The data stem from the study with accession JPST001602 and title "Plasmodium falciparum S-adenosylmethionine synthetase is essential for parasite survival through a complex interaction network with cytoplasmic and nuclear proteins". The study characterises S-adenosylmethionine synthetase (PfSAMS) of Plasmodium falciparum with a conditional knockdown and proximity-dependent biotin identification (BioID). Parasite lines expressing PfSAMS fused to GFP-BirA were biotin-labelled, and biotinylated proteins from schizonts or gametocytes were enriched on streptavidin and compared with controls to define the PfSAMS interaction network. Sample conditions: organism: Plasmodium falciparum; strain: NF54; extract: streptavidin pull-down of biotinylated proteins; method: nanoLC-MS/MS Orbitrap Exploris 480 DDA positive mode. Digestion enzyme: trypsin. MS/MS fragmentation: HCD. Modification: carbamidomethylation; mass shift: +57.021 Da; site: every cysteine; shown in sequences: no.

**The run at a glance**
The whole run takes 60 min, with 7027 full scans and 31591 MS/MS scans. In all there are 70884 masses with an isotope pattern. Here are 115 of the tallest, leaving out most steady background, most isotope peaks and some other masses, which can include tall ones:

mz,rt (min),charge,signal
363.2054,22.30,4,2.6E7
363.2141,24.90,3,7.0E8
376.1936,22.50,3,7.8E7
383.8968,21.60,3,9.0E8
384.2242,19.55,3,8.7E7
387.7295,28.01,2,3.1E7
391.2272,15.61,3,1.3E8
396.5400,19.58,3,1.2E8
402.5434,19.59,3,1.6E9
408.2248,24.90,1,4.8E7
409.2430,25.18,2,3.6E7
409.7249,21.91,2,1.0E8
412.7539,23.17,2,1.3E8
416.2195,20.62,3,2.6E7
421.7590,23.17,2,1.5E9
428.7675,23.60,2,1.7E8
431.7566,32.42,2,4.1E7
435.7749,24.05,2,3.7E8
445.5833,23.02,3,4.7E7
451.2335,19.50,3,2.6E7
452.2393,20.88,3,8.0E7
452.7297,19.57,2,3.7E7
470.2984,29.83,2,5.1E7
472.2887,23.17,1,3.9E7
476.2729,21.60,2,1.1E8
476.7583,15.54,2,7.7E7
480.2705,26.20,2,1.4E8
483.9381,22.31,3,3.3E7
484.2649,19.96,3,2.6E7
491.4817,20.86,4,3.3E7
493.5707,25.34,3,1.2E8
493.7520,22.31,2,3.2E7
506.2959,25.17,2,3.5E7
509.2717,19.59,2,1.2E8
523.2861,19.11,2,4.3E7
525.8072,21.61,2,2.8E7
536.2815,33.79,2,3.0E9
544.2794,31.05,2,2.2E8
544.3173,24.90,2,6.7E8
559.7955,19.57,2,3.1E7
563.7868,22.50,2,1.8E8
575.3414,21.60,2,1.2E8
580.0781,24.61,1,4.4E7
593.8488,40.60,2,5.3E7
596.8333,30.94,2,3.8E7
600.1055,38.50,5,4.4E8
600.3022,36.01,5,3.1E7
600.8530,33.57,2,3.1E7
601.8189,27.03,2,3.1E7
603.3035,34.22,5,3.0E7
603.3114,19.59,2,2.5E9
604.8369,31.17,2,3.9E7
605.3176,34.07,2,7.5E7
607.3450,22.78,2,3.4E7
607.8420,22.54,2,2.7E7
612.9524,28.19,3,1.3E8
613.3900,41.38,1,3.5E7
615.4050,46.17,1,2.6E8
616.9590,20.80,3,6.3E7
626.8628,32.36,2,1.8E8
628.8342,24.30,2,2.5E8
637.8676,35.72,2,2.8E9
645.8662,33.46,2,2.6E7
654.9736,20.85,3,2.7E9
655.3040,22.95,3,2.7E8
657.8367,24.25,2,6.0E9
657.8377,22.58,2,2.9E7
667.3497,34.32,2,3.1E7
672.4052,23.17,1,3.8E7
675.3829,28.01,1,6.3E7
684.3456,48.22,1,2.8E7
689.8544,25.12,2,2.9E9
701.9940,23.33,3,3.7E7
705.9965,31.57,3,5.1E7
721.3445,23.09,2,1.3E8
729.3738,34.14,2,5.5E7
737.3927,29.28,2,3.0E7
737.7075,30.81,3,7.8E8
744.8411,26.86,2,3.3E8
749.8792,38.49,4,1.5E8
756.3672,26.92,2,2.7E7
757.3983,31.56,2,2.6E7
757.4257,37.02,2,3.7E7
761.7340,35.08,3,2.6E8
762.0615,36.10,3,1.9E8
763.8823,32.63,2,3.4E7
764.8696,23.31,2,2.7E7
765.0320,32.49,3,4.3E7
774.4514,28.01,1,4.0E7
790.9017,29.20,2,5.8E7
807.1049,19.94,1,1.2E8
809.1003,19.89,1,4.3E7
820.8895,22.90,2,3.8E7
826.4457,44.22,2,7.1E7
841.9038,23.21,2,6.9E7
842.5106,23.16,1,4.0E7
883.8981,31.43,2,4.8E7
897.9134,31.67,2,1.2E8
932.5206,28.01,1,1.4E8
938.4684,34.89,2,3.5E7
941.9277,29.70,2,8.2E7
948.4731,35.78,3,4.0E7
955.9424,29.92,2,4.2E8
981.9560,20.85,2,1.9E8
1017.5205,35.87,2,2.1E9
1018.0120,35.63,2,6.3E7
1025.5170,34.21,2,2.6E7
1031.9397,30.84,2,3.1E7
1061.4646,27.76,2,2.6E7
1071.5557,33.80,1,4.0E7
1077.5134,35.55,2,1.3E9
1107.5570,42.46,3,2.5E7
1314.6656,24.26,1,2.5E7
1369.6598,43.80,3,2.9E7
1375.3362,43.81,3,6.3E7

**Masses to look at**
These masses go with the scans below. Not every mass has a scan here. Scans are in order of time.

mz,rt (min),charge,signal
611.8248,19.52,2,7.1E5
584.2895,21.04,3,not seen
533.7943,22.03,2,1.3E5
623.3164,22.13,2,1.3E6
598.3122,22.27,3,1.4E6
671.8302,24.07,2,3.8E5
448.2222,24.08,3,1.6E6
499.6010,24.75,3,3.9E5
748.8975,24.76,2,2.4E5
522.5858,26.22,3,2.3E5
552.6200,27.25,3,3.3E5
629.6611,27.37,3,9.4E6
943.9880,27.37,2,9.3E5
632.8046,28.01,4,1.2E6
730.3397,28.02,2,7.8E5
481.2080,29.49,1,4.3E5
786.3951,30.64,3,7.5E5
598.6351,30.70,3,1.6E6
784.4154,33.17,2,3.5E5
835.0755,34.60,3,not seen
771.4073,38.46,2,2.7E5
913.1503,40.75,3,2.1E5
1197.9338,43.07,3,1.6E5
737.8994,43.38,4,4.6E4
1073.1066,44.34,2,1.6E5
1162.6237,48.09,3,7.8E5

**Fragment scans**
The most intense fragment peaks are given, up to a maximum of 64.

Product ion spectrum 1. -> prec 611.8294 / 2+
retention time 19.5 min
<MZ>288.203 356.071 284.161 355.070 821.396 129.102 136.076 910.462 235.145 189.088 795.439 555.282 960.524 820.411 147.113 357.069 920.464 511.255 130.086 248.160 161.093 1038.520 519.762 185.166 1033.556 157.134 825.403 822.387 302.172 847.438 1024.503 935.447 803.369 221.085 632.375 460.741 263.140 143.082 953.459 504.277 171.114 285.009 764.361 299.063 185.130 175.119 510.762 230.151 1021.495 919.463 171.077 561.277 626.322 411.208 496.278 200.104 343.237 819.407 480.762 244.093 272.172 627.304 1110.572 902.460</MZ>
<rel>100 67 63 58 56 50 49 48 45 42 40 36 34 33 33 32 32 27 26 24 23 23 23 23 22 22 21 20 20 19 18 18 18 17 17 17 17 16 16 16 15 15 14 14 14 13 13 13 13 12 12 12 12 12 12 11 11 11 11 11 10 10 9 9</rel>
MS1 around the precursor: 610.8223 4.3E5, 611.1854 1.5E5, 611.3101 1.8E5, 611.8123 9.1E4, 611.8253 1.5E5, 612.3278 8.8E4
Ranking:
1) IAQDYKTDLR (firm)
Peak annotations: [(175.119, "y1+ +R"), (288.203, "y2+ +L"), (504.277, "y4+ +TD"), (632.375, "y5+ +K"), (795.439, "y6+ +Y"), (910.462, "y7+ +D"), (1038.520, "y8+ +Q"), (519.762, "y8++"), (555.282, "y9++ +A"), (185.130, "b2+ +IA"), (820.411, "b7+"), (935.447, "b8+ +D"), (1021.495, "y8-NH3+"), (510.762, "y8-H2O++"), (511.255, "y8-NH3++"), (157.134, "a2+"), (136.076, "imm. Y")]

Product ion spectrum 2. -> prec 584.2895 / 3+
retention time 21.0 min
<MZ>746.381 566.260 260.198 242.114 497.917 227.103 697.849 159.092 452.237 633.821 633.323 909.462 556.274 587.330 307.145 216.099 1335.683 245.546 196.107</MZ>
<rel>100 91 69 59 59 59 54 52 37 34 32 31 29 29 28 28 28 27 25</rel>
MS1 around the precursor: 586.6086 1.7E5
Ranking:
1) GTTPESNFDSKTPEIK (good)
Peak annotations: [(260.198, "y2+ +IK"), (587.330, "y5+ +TPE"), (633.323, "y11++"), (697.849, "y12++ +E"), (746.381, "y13++ +P"), (497.917, "y13+++"), (242.114, "b3-H2O+"), (633.821, "y11++ 13C")]

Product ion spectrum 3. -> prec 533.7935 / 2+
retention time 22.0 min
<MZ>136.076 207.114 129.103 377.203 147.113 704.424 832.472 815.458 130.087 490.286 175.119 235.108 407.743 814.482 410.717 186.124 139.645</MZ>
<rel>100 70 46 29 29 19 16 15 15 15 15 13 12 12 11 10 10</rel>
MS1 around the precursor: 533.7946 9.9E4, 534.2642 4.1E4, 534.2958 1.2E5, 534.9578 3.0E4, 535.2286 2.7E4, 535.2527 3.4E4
Ranking:
1) AYQTIITEK (firm)
Peak annotations: [(147.113, "y1+ +K"), (377.203, "y3+ +TE"), (490.286, "y4+ +I"), (704.424, "y6+ +TI"), (832.472, "y7+ +Q"), (235.108, "b2+ +AY"), (129.103, "y1-H2O+"), (130.087, "y1-NH3+"), (815.458, "y7-NH3+"), (407.743, "y7-H2O++"), (207.114, "a2+"), (136.076, "imm. Y")]

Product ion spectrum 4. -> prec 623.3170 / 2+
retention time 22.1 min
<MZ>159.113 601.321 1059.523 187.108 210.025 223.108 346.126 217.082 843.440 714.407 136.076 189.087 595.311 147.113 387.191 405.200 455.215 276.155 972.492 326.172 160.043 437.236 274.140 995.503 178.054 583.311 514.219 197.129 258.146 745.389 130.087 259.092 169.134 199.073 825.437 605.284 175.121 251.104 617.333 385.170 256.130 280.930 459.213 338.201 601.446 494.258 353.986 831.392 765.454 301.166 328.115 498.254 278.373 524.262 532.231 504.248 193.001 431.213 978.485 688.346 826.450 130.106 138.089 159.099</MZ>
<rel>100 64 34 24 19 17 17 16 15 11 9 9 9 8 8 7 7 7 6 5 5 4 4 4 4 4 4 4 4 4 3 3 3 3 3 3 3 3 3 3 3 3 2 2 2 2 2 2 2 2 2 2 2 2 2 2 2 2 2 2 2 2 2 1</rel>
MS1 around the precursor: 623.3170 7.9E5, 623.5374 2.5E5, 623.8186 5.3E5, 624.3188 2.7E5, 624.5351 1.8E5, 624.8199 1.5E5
Ranking:
1) SVSEEIPVEEK (firm)
Peak annotations: [(147.113, "y1+ +K"), (276.155, "y2+ +E"), (405.200, "y3+ +E"), (601.321, "y5+ +PV"), (301.166, "y5++"), (714.407, "y6+ +I"), (843.440, "y7+ +E"), (972.492, "y8+ +E"), (1059.523, "y9+ +S"), (187.108, "b2+ +SV"), (274.140, "b3+ +S"), (532.231, "b5+ +EE"), (130.087, "y1-NH3+"), (258.146, "y2-H2O+"), (387.191, "y3-H2O+"), (583.311, "y5-H2O+"), (825.437, "y7-H2O+"), (256.130, "b3-H2O+"), (385.170, "b4-H2O+"), (514.219, "b5-H2O+"), (159.113, "a2+"), (169.134, "internal-PV-CO"), (189.087, "internal-SE-CO"), (197.129, "internal-PV"), (199.073, "internal-SE-H2O"), (217.082, "internal-SE"), (259.092, "internal-EE"), (326.172, "internal-PVE"), (328.115, "internal-SEE-H2O"), (346.126, "internal-SEE"), (455.215, "internal-PVEE"), (459.213, "internal-SEEI")]

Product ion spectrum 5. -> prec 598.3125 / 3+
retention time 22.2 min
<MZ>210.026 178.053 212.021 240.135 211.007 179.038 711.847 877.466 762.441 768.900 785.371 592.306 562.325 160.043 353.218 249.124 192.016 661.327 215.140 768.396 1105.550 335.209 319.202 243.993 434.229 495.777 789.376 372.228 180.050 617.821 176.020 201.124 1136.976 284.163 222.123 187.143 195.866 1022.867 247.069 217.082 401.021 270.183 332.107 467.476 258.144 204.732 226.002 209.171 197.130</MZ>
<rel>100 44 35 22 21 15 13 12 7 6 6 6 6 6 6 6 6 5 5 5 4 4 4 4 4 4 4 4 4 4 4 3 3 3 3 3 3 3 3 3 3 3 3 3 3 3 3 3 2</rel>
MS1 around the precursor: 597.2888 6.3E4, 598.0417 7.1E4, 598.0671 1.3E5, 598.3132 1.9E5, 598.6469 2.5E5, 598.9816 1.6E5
Ranking:
1) EKLTSEDLDSIKDATK (firm)
Peak annotations: [(319.202, "y3+ +ATK"), (434.229, "y4+ +D"), (562.325, "y5+ +K"), (762.441, "y7+ +SI"), (877.466, "y8+ +D"), (495.777, "y9++ +L"), (617.821, "y11++ +ED"), (661.327, "y12++ +S"), (711.847, "y13++ +T"), (768.396, "y14++ +L"), (258.144, "b2+ +EK"), (240.135, "b2-H2O+"), (353.218, "b3-H2O+"), (785.371, "b7-H2O+"), (592.306, "prec-H2O+++"), (332.107, "internal-SED"), (768.900, "y14++ 13C")]

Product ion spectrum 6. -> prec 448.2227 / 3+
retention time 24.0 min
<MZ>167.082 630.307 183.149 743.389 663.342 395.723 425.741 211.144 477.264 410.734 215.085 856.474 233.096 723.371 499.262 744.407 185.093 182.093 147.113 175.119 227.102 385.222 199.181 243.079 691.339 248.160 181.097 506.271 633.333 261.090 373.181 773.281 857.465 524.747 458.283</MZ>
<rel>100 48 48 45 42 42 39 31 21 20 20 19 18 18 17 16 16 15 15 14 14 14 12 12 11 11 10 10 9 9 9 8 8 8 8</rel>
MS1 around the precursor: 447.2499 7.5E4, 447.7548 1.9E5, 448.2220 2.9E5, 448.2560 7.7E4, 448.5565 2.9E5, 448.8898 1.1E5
Ranking:
1) EMEPLIMNHTK (firm)
Peak annotations: [(147.113, "y1+ +K"), (248.160, "y2+ +T"), (385.222, "y3+ +H"), (499.262, "y4+ +N"), (630.307, "y5+ +M"), (743.389, "y6+ +I"), (856.474, "y7+ +L"), (477.264, "y8++ +P"), (261.090, "b2+ +EM"), (243.079, "b2-H2O+"), (233.096, "a2+")]

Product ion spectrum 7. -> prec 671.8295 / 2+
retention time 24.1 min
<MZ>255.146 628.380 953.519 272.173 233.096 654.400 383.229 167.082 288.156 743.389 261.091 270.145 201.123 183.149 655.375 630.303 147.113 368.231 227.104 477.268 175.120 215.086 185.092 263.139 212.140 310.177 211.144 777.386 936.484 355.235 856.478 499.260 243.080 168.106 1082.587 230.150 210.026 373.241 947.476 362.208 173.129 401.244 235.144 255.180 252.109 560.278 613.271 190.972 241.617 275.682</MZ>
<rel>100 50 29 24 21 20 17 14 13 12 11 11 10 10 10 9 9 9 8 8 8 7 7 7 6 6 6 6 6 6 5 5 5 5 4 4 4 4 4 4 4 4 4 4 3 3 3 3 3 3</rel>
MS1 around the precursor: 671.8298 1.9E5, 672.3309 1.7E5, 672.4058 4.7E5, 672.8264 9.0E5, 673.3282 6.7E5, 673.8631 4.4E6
Same neutral mass as scan 6, in a different charge state and at about the same time. Shared peaks include scan 6's b2+, y1+, y4+, y5+, y6+, y7+ and y8++.
Ranking:
1) EMEPLIMNHTK (firm)
Peak annotations: [(147.113, "y1+ +K"), (499.260, "y4+ +NHT"), (630.303, "y5+ +M"), (743.389, "y6+ +I"), (856.478, "y7+ +L"), (953.519, "y8+ +P"), (477.268, "y8++"), (1082.587, "y9+ +E"), (261.091, "b2+ +EM"), (230.150, "y2-H2O+"), (613.271, "y5-NH3+"), (936.484, "y8-NH3+"), (243.080, "b2-H2O+"), (233.096, "a2+")]

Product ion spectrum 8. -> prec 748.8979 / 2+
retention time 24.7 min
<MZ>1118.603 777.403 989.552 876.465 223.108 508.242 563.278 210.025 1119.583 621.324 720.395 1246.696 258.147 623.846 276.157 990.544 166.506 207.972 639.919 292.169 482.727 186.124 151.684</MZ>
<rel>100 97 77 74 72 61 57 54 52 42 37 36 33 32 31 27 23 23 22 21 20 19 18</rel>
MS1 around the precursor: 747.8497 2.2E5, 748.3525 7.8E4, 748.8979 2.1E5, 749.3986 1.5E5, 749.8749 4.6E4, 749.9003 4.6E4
Ranking:
1) SYKELVTLSAEEK (firm)
Peak annotations: [(276.157, "y2+ +EK"), (563.278, "y5+ +SAE"), (777.403, "y7+ +TL"), (876.465, "y8+ +V"), (989.552, "y9+ +L"), (1118.603, "y10+ +E"), (1246.696, "y11+ +K"), (623.846, "y11++"), (508.242, "b4+"), (621.324, "b5+ +L"), (720.395, "b6+ +V"), (258.147, "y2-H2O+"), (223.108, "a2+"), (292.169, "internal-YK")]

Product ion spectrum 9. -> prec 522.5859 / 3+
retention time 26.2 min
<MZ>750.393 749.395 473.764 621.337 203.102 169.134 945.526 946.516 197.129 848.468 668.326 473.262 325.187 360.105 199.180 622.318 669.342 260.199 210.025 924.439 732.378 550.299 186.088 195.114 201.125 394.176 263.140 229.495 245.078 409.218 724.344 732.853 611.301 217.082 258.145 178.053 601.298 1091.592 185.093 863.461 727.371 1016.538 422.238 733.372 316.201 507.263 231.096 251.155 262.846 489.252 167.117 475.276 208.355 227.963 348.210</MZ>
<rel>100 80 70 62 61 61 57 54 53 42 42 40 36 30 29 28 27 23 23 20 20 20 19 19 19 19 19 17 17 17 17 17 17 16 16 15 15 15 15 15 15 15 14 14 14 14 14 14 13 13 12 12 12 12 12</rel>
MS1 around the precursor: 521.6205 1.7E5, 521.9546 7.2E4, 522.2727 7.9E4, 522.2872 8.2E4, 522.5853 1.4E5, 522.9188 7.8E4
Ranking:
1) TEDEDIIKDISCK (firm)
Peak annotations: [(394.176, "y3+ +SCK"), (507.263, "y4+ +I"), (750.393, "y6+ +KD"), (863.461, "y7+ +I"), (1091.592, "y9+ +DI"), (668.326, "y11++ +DE"), (732.853, "y12++ +E"), (231.096, "b2+ +TE"), (489.252, "y4-H2O+"), (732.378, "y6-H2O+"), (724.344, "y12-NH3++"), (203.102, "a2+"), (360.105, "internal-DED")]

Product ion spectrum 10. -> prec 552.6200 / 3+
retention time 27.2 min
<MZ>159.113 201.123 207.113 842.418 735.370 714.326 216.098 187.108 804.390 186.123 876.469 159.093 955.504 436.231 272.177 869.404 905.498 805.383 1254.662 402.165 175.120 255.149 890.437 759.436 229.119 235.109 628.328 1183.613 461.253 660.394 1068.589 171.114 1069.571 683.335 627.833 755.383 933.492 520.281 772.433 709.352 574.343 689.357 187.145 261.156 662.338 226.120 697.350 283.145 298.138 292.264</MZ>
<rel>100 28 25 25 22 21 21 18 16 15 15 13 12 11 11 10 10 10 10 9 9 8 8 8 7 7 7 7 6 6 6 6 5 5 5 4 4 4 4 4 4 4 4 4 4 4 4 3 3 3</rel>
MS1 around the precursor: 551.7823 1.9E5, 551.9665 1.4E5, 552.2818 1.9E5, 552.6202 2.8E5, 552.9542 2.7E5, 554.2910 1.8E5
Ranking:
1) SVSQADLIKYDNFR (firm)
Peak annotations: [(175.120, "y1+ +R"), (436.231, "y3+ +NF"), (714.326, "y5+ +YD"), (842.418, "y6+ +K"), (955.504, "y7+ +I"), (1068.589, "y8+ +L"), (1183.613, "y9+ +D"), (1254.662, "y10+ +A"), (627.833, "y10++"), (735.370, "y12++ +SQ"), (187.108, "b2+ +SV"), (683.335, "b7-H2O+"), (159.113, "a2+"), (201.123, "internal-DL-CO"), (216.098, "internal-SQ"), (229.119, "internal-DL"), (402.165, "internal-SQAD"), (520.281, "internal-IKYD")]

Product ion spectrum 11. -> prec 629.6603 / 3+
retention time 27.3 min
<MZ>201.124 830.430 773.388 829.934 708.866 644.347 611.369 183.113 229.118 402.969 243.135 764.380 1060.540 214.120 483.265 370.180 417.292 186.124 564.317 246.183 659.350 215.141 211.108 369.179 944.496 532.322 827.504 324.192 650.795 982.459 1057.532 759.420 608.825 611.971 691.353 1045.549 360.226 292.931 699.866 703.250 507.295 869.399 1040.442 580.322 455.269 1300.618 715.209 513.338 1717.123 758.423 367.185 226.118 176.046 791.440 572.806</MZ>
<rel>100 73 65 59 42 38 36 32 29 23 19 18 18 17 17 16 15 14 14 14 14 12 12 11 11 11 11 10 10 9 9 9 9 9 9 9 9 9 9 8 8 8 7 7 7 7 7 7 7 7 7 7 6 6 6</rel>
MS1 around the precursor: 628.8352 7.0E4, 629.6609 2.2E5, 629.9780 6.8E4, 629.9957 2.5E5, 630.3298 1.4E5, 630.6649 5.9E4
Ranking:
1) EVLEEARPGDNIGFNVK (firm)
Peak annotations: [(246.183, "y2+ +VK"), (360.226, "y3+ +N"), (507.295, "y4+ +F"), (564.317, "y5+ +G"), (791.440, "y7+ +NI"), (1060.540, "y10+ +PGD"), (608.825, "y11++ +R"), (644.347, "y12++ +A"), (708.866, "y13++ +E"), (773.388, "y14++ +E"), (829.934, "y15++ +L"), (229.118, "b2+ +EV"), (764.380, "b14++"), (699.866, "y13-H2O++"), (211.108, "b2-H2O+"), (324.192, "b3-H2O+"), (201.124, "a2+"), (186.124, "internal-NV-CO"), (214.120, "internal-NV"), (215.141, "internal-LE-CO"), (243.135, "internal-LE"), (830.430, "y15++ 13C")]

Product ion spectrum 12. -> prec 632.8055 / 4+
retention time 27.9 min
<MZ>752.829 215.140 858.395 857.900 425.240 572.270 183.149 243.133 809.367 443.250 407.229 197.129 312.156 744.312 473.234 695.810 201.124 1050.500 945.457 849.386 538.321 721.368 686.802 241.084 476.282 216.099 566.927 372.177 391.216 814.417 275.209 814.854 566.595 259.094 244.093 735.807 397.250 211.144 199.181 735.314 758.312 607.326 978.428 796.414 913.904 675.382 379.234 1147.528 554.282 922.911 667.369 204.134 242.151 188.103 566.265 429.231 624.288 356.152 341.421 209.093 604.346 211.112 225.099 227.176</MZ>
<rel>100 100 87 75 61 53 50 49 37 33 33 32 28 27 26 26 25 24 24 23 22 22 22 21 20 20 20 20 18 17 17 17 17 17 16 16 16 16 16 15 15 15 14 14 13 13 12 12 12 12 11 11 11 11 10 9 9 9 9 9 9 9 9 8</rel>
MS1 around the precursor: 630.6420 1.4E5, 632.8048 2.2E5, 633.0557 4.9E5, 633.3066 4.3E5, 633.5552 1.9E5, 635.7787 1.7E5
Ranking:
1) EISLLEEPLNENSDSHNMSNKK (firm)
Peak annotations: [(275.209, "y2+ +KK"), (476.282, "y4+ +SN"), (607.326, "y5+ +M"), (721.368, "y6+ +N"), (945.457, "y8+ +SH"), (473.234, "y8++"), (1147.528, "y10+ +SD"), (695.810, "y12++ +EN"), (752.829, "y13++ +N"), (809.367, "y14++ +L"), (857.900, "y15++ +P"), (572.270, "y15+++"), (243.133, "b2+ +EI"), (443.250, "b4+ +SL"), (814.417, "b7+ +LEE"), (686.802, "y12-H2O++"), (744.312, "y13-NH3++"), (849.386, "y15-NH3++"), (913.904, "y16-NH3++"), (978.428, "y17-NH3++"), (312.156, "b3-H2O+"), (425.240, "b4-H2O+"), (538.321, "b5-H2O+"), (667.369, "b6-H2O+"), (796.414, "b7-H2O+"), (215.140, "a2+"), (183.149, "internal-PL-CO"), (199.181, "internal-LL-CO"), (201.124, "internal-IS"), (211.144, "internal-PL"), (216.099, "internal-NE-CO"), (225.099, "internal-SH"), (227.176, "internal-LL"), (241.084, "internal-EE-H2O"), (244.093, "internal-NE"), (259.094, "internal-EE"), (372.177, "internal-LEE"), (858.395, "y15++ 13C")]

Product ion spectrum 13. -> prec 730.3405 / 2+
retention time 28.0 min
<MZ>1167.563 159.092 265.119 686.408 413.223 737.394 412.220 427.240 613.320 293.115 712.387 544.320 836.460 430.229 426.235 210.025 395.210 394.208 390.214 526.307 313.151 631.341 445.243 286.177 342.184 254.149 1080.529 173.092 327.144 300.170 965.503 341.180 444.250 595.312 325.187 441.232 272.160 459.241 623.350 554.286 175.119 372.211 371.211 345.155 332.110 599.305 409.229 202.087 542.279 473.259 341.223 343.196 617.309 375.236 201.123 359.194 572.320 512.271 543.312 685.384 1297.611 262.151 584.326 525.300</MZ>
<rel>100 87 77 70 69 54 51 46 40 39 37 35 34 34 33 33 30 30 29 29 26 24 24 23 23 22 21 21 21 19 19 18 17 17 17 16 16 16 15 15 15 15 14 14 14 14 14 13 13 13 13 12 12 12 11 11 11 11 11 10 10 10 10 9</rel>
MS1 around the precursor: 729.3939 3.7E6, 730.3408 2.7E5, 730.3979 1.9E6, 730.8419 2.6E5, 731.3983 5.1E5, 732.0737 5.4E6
Ranking:
1) YESDEVNTFLSR (firm)
Peak annotations: [(175.119, "y1+ +R"), (262.151, "y2+ +S"), (375.236, "y3+ +L"), (623.350, "y5+ +TF"), (737.394, "y6+ +N"), (836.460, "y7+ +V"), (965.503, "y8+ +E"), (1080.529, "y9+ +D"), (1167.563, "y10+ +S"), (293.115, "b2+ +YE"), (265.119, "a2+"), (332.110, "internal-ESD")]

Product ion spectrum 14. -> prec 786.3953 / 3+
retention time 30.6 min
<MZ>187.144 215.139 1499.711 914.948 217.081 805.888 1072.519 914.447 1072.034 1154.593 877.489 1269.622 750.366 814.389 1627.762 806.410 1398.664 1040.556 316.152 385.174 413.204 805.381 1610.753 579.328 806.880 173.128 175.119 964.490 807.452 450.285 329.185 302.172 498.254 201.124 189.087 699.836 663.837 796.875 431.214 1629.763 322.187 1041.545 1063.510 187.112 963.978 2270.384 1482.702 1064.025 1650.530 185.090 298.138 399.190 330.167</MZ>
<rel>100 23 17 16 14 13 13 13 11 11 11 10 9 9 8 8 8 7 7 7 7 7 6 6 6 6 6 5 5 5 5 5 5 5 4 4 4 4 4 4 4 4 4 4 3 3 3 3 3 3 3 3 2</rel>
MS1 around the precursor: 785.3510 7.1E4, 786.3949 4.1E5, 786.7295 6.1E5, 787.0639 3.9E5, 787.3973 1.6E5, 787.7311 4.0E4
Ranking:
1) TLSEVSIQTEDNYANLEKFR (firm)
Peak annotations: [(175.119, "y1+ +R"), (322.187, "y2+ +F"), (450.285, "y3+ +K"), (579.328, "y4+ +E"), (877.489, "y7+ +ANL"), (1040.556, "y8+ +Y"), (1154.593, "y9+ +N"), (1269.622, "y10+ +D"), (1398.664, "y11+ +E"), (699.836, "y11++"), (1499.711, "y12+ +T"), (750.366, "y12++"), (1627.762, "y13+ +Q"), (814.389, "y13++"), (914.447, "y15++ +SI"), (963.978, "y16++ +V"), (215.139, "b2+ +TL"), (302.172, "b3+ +S"), (431.214, "b4+ +E"), (1482.702, "y12-NH3+"), (1610.753, "y13-NH3+"), (805.381, "y13-H2O++"), (1063.510, "y18-NH3++"), (413.204, "b4-H2O+"), (187.144, "a2+"), (173.128, "internal-LS-CO"), (189.087, "internal-SE-CO"), (201.124, "internal-LS"), (217.081, "internal-SE"), (298.138, "internal-SEV-H2O"), (316.152, "internal-SEV"), (329.185, "internal-SIQ"), (330.167, "internal-LSE"), (805.888, "y13-H2O++ 13C"), (914.948, "y15++ 13C")]

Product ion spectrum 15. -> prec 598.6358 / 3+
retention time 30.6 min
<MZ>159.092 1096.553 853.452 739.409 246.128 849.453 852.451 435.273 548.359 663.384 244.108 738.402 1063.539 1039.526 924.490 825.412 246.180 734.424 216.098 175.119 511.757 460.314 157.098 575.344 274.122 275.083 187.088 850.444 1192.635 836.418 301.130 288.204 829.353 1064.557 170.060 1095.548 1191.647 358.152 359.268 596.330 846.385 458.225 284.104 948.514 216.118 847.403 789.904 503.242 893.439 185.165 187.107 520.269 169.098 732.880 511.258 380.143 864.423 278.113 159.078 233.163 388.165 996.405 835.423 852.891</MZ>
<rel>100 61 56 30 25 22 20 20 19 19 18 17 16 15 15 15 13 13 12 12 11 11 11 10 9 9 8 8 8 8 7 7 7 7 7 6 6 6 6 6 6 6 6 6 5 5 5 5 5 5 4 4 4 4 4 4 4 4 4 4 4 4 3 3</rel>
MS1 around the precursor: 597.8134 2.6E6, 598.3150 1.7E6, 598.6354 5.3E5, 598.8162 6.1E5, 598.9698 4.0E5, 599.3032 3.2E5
Ranking:
1) TNNCIKDVDADLFIR (firm)
Peak annotations: [(175.119, "y1+ +R"), (288.204, "y2+ +I"), (435.273, "y3+ +F"), (548.359, "y4+ +L"), (663.384, "y5+ +D"), (734.424, "y6+ +A"), (849.453, "y7+ +D"), (948.514, "y8+ +V"), (1063.539, "y9+ +D"), (1191.647, "y10+ +K"), (596.330, "y10++"), (732.880, "y12++ +CI"), (789.904, "y13++ +N"), (216.098, "b2+ +TN"), (846.385, "b7+"), (829.353, "b7-NH3+"), (388.165, "internal-NCI"), (458.225, "internal-KDVD")]

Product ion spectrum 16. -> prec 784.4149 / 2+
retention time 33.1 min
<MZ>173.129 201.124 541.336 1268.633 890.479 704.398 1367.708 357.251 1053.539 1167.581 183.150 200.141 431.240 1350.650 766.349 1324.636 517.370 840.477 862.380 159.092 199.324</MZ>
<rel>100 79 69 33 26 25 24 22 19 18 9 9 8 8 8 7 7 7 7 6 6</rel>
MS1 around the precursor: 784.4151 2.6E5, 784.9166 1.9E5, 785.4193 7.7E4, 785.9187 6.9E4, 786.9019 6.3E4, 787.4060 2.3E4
Ranking:
1) TVVTNYWYPSPIK (firm)
Peak annotations: [(357.251, "y3+ +PIK"), (541.336, "y5+ +PS"), (704.398, "y6+ +Y"), (890.479, "y7+ +W"), (1053.539, "y8+ +Y"), (1167.581, "y9+ +N"), (1268.633, "y10+ +T"), (1367.708, "y11+ +V"), (201.124, "b2+ +TV"), (173.129, "a2+"), (159.092, "imm. W")]

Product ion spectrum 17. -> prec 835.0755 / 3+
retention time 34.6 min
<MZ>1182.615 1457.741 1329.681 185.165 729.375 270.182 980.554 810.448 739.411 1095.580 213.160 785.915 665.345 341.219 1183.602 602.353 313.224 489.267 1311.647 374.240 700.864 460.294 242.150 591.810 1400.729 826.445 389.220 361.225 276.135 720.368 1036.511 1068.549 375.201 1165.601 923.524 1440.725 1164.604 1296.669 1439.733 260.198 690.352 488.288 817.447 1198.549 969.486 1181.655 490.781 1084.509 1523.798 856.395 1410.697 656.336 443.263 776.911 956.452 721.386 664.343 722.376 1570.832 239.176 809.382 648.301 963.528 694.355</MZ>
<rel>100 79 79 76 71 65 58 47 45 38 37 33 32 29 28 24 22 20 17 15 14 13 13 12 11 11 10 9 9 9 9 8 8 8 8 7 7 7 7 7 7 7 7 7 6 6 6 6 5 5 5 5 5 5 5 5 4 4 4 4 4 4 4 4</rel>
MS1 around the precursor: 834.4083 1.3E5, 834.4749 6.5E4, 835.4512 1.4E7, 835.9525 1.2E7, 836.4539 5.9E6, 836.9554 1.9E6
Ranking: none found

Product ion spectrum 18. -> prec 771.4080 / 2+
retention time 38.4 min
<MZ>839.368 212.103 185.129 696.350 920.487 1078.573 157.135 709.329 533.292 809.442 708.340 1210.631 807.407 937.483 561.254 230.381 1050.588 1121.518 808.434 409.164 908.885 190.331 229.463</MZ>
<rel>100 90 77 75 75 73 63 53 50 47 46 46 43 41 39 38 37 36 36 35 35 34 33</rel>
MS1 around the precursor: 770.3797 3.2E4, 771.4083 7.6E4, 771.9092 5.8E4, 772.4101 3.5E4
Ranking:
1) IAFCLQLYSDAIK (firm)
Peak annotations: [(533.292, "y5+"), (696.350, "y6+ +Y"), (809.442, "y7+ +L"), (937.483, "y8+ +Q"), (1050.588, "y9+ +L"), (1210.631, "y10+ +C"), (185.129, "b2+ +IA"), (920.487, "y8-NH3+"), (157.135, "a2+")]

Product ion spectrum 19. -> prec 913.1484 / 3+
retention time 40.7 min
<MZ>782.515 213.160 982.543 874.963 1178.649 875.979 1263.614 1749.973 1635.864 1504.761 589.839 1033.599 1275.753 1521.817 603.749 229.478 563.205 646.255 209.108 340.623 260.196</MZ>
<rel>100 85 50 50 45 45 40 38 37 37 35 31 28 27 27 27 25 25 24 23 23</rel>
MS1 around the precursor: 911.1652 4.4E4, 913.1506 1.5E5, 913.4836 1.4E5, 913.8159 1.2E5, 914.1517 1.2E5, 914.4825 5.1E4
Ranking:
1) IVSSDCITILNDMEINHPVVNILK (good)
Peak annotations: [(260.196, "y2+ +LK"), (782.515, "y7+"), (1033.599, "y9+ +NH"), (1275.753, "y11+ +EI"), (1521.817, "y13+ +DM"), (1635.864, "y14+ +N"), (874.963, "y15++ +L"), (213.160, "b2+ +IV"), (1504.761, "y13-NH3+")]

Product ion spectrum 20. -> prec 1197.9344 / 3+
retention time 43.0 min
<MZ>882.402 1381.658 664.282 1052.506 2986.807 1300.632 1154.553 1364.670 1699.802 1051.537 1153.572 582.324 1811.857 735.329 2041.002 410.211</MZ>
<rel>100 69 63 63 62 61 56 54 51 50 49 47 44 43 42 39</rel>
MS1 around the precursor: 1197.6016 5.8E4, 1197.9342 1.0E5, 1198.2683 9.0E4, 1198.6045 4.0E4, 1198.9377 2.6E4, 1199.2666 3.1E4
Ranking:
1) SNEPAQQTLGQQVPVNTVALNTFTGLFASGSDNGK isolated at M+1 (tentative)
Peak annotations: [(664.282, "y7+"), (735.329, "y8+ +A"), (882.402, "y9+ +F"), (1052.506, "y11+ +GL"), (1300.632, "y13+ +FT"), (1699.802, "y17+"), (1154.553, "b11+"), (1381.658, "b13+ +QV"), (1364.670, "b13-NH3+"), (582.324, "internal-PVNTVA")]

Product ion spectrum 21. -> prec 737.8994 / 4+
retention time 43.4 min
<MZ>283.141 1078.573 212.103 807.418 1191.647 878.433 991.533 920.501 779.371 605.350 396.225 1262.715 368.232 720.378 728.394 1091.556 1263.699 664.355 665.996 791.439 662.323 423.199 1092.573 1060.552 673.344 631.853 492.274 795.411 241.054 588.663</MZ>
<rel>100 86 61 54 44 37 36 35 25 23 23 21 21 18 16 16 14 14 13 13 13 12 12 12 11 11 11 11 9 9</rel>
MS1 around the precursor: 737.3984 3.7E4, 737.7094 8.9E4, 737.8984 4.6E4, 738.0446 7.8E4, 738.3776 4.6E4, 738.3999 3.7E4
Ranking: unidentified

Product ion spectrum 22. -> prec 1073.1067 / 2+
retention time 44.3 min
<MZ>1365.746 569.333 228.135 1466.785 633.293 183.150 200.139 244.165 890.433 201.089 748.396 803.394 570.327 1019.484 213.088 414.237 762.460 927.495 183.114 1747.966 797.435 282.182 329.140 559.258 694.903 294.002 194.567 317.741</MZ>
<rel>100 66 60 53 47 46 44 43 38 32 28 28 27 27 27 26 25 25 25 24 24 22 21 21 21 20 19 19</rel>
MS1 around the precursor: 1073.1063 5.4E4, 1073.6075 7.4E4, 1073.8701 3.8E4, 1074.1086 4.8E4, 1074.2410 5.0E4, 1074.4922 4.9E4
Ranking:
1) QVIGPIATPDLICVVPDLPK (good)
Peak annotations: [(244.165, "y2+ +PK"), (569.333, "y5+ +PDL"), (927.495, "y8+ +CVV"), (1365.746, "y12+"), (1466.785, "y13+ +T"), (1747.966, "y16+ +PIA"), (228.135, "b2+ +QV"), (762.460, "b8-H2O+"), (200.139, "a2+"), (213.088, "internal-PD"), (282.182, "internal-PIA")]

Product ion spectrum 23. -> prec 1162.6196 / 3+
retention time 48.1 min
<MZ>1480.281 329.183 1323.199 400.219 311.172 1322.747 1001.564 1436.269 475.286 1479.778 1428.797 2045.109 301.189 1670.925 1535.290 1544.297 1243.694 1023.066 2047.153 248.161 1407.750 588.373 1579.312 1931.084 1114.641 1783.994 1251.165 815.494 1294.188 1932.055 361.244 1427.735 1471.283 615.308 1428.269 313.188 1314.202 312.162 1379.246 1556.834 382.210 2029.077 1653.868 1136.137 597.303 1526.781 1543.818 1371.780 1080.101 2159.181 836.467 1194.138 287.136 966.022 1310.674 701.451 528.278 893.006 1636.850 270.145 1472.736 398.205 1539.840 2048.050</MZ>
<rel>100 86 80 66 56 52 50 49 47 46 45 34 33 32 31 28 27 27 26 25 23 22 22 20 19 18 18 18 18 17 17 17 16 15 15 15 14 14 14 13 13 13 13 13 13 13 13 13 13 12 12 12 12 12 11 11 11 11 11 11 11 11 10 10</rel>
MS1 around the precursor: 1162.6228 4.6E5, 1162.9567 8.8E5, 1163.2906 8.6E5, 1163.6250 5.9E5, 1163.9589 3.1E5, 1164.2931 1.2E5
Ranking:
1) NTLAQSGGLGSNDLINFLNQGKEIGENLLNITK (firm)
Peak annotations: [(248.161, "y2+ +TK"), (361.244, "y3+ +I"), (475.286, "y4+ +N"), (588.373, "y5+ +L"), (701.451, "y6+ +L"), (815.494, "y7+ +N"), (1001.564, "y9+ +GE"), (1114.641, "y10+ +I"), (1243.694, "y11+ +E"), (1371.780, "y12+ +K"), (1428.797, "y13+ +G"), (1556.834, "y14+ +Q"), (1670.925, "y15+ +N"), (1783.994, "y16+ +L"), (1931.084, "y17+ +F"), (966.022, "y17++"), (2045.109, "y18+ +N"), (1023.066, "y18++"), (1136.137, "y20++ +LI"), (1294.188, "y23++ +SND"), (1379.246, "y25++ +LG"), (1407.750, "y26++ +G"), (1436.269, "y27++ +G"), (1479.778, "y28++ +S"), (1543.818, "y29++ +Q"), (1579.312, "y30++ +A"), (329.183, "b3+ +NTL"), (400.219, "b4+ +A"), (528.278, "b5+ +Q"), (615.308, "b6+ +S"), (1539.840, "y14-NH3+"), (1653.868, "y15-NH3+"), (1314.202, "y24-NH3++"), (1427.735, "y27-NH3++"), (1471.283, "y28-NH3++"), (1535.290, "y29-NH3++"), (311.172, "b3-H2O+"), (382.210, "b4-H2O+"), (597.303, "b6-H2O+"), (301.189, "a3+"), (287.136, "internal-AQS"), (313.188, "internal-LAQ"), (1480.281, "y28++ 13C")]

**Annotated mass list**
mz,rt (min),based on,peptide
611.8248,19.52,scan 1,IAQDYKTDLR
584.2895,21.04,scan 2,GTTPESNFDSKTPEIK
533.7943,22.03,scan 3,AYQTIITEK
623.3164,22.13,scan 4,SVSEEIPVEEK
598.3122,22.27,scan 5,EKLTSEDLDSIKDATK
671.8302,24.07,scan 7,EMEPLIMNHTK
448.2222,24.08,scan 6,EMEPLIMNHTK
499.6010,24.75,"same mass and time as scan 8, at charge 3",SYKELVTLSAEEK
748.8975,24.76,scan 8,SYKELVTLSAEEK
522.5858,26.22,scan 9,TEDEDIIKDISCK
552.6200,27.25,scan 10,SVSQADLIKYDNFR
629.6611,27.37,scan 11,EVLEEARPGDNIGFNVK
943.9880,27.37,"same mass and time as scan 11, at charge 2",EVLEEARPGDNIGFNVK
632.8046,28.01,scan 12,EISLLEEPLNENSDSHNMSNKK
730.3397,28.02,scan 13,YESDEVNTFLSR
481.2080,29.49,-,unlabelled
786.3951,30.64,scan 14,TLSEVSIQTEDNYANLEKFR
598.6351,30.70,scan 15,TNNCIKDVDADLFIR
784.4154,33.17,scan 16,TVVTNYWYPSPIK
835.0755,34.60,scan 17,unlabelled
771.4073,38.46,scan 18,IAFCLQLYSDAIK
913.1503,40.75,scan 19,IVSSDCITILNDMEINHPVVNILK
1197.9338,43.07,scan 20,SNEPAQQTLGQQVPVNTVALNTFTGLFASGSDNGK isolated at M+1 (uncertain)
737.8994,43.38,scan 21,unlabelled
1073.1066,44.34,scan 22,QVIGPIATPDLICVVPDLPK
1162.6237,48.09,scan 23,NTLAQSGGLGSNDLINFLNQGKEIGENLLNITK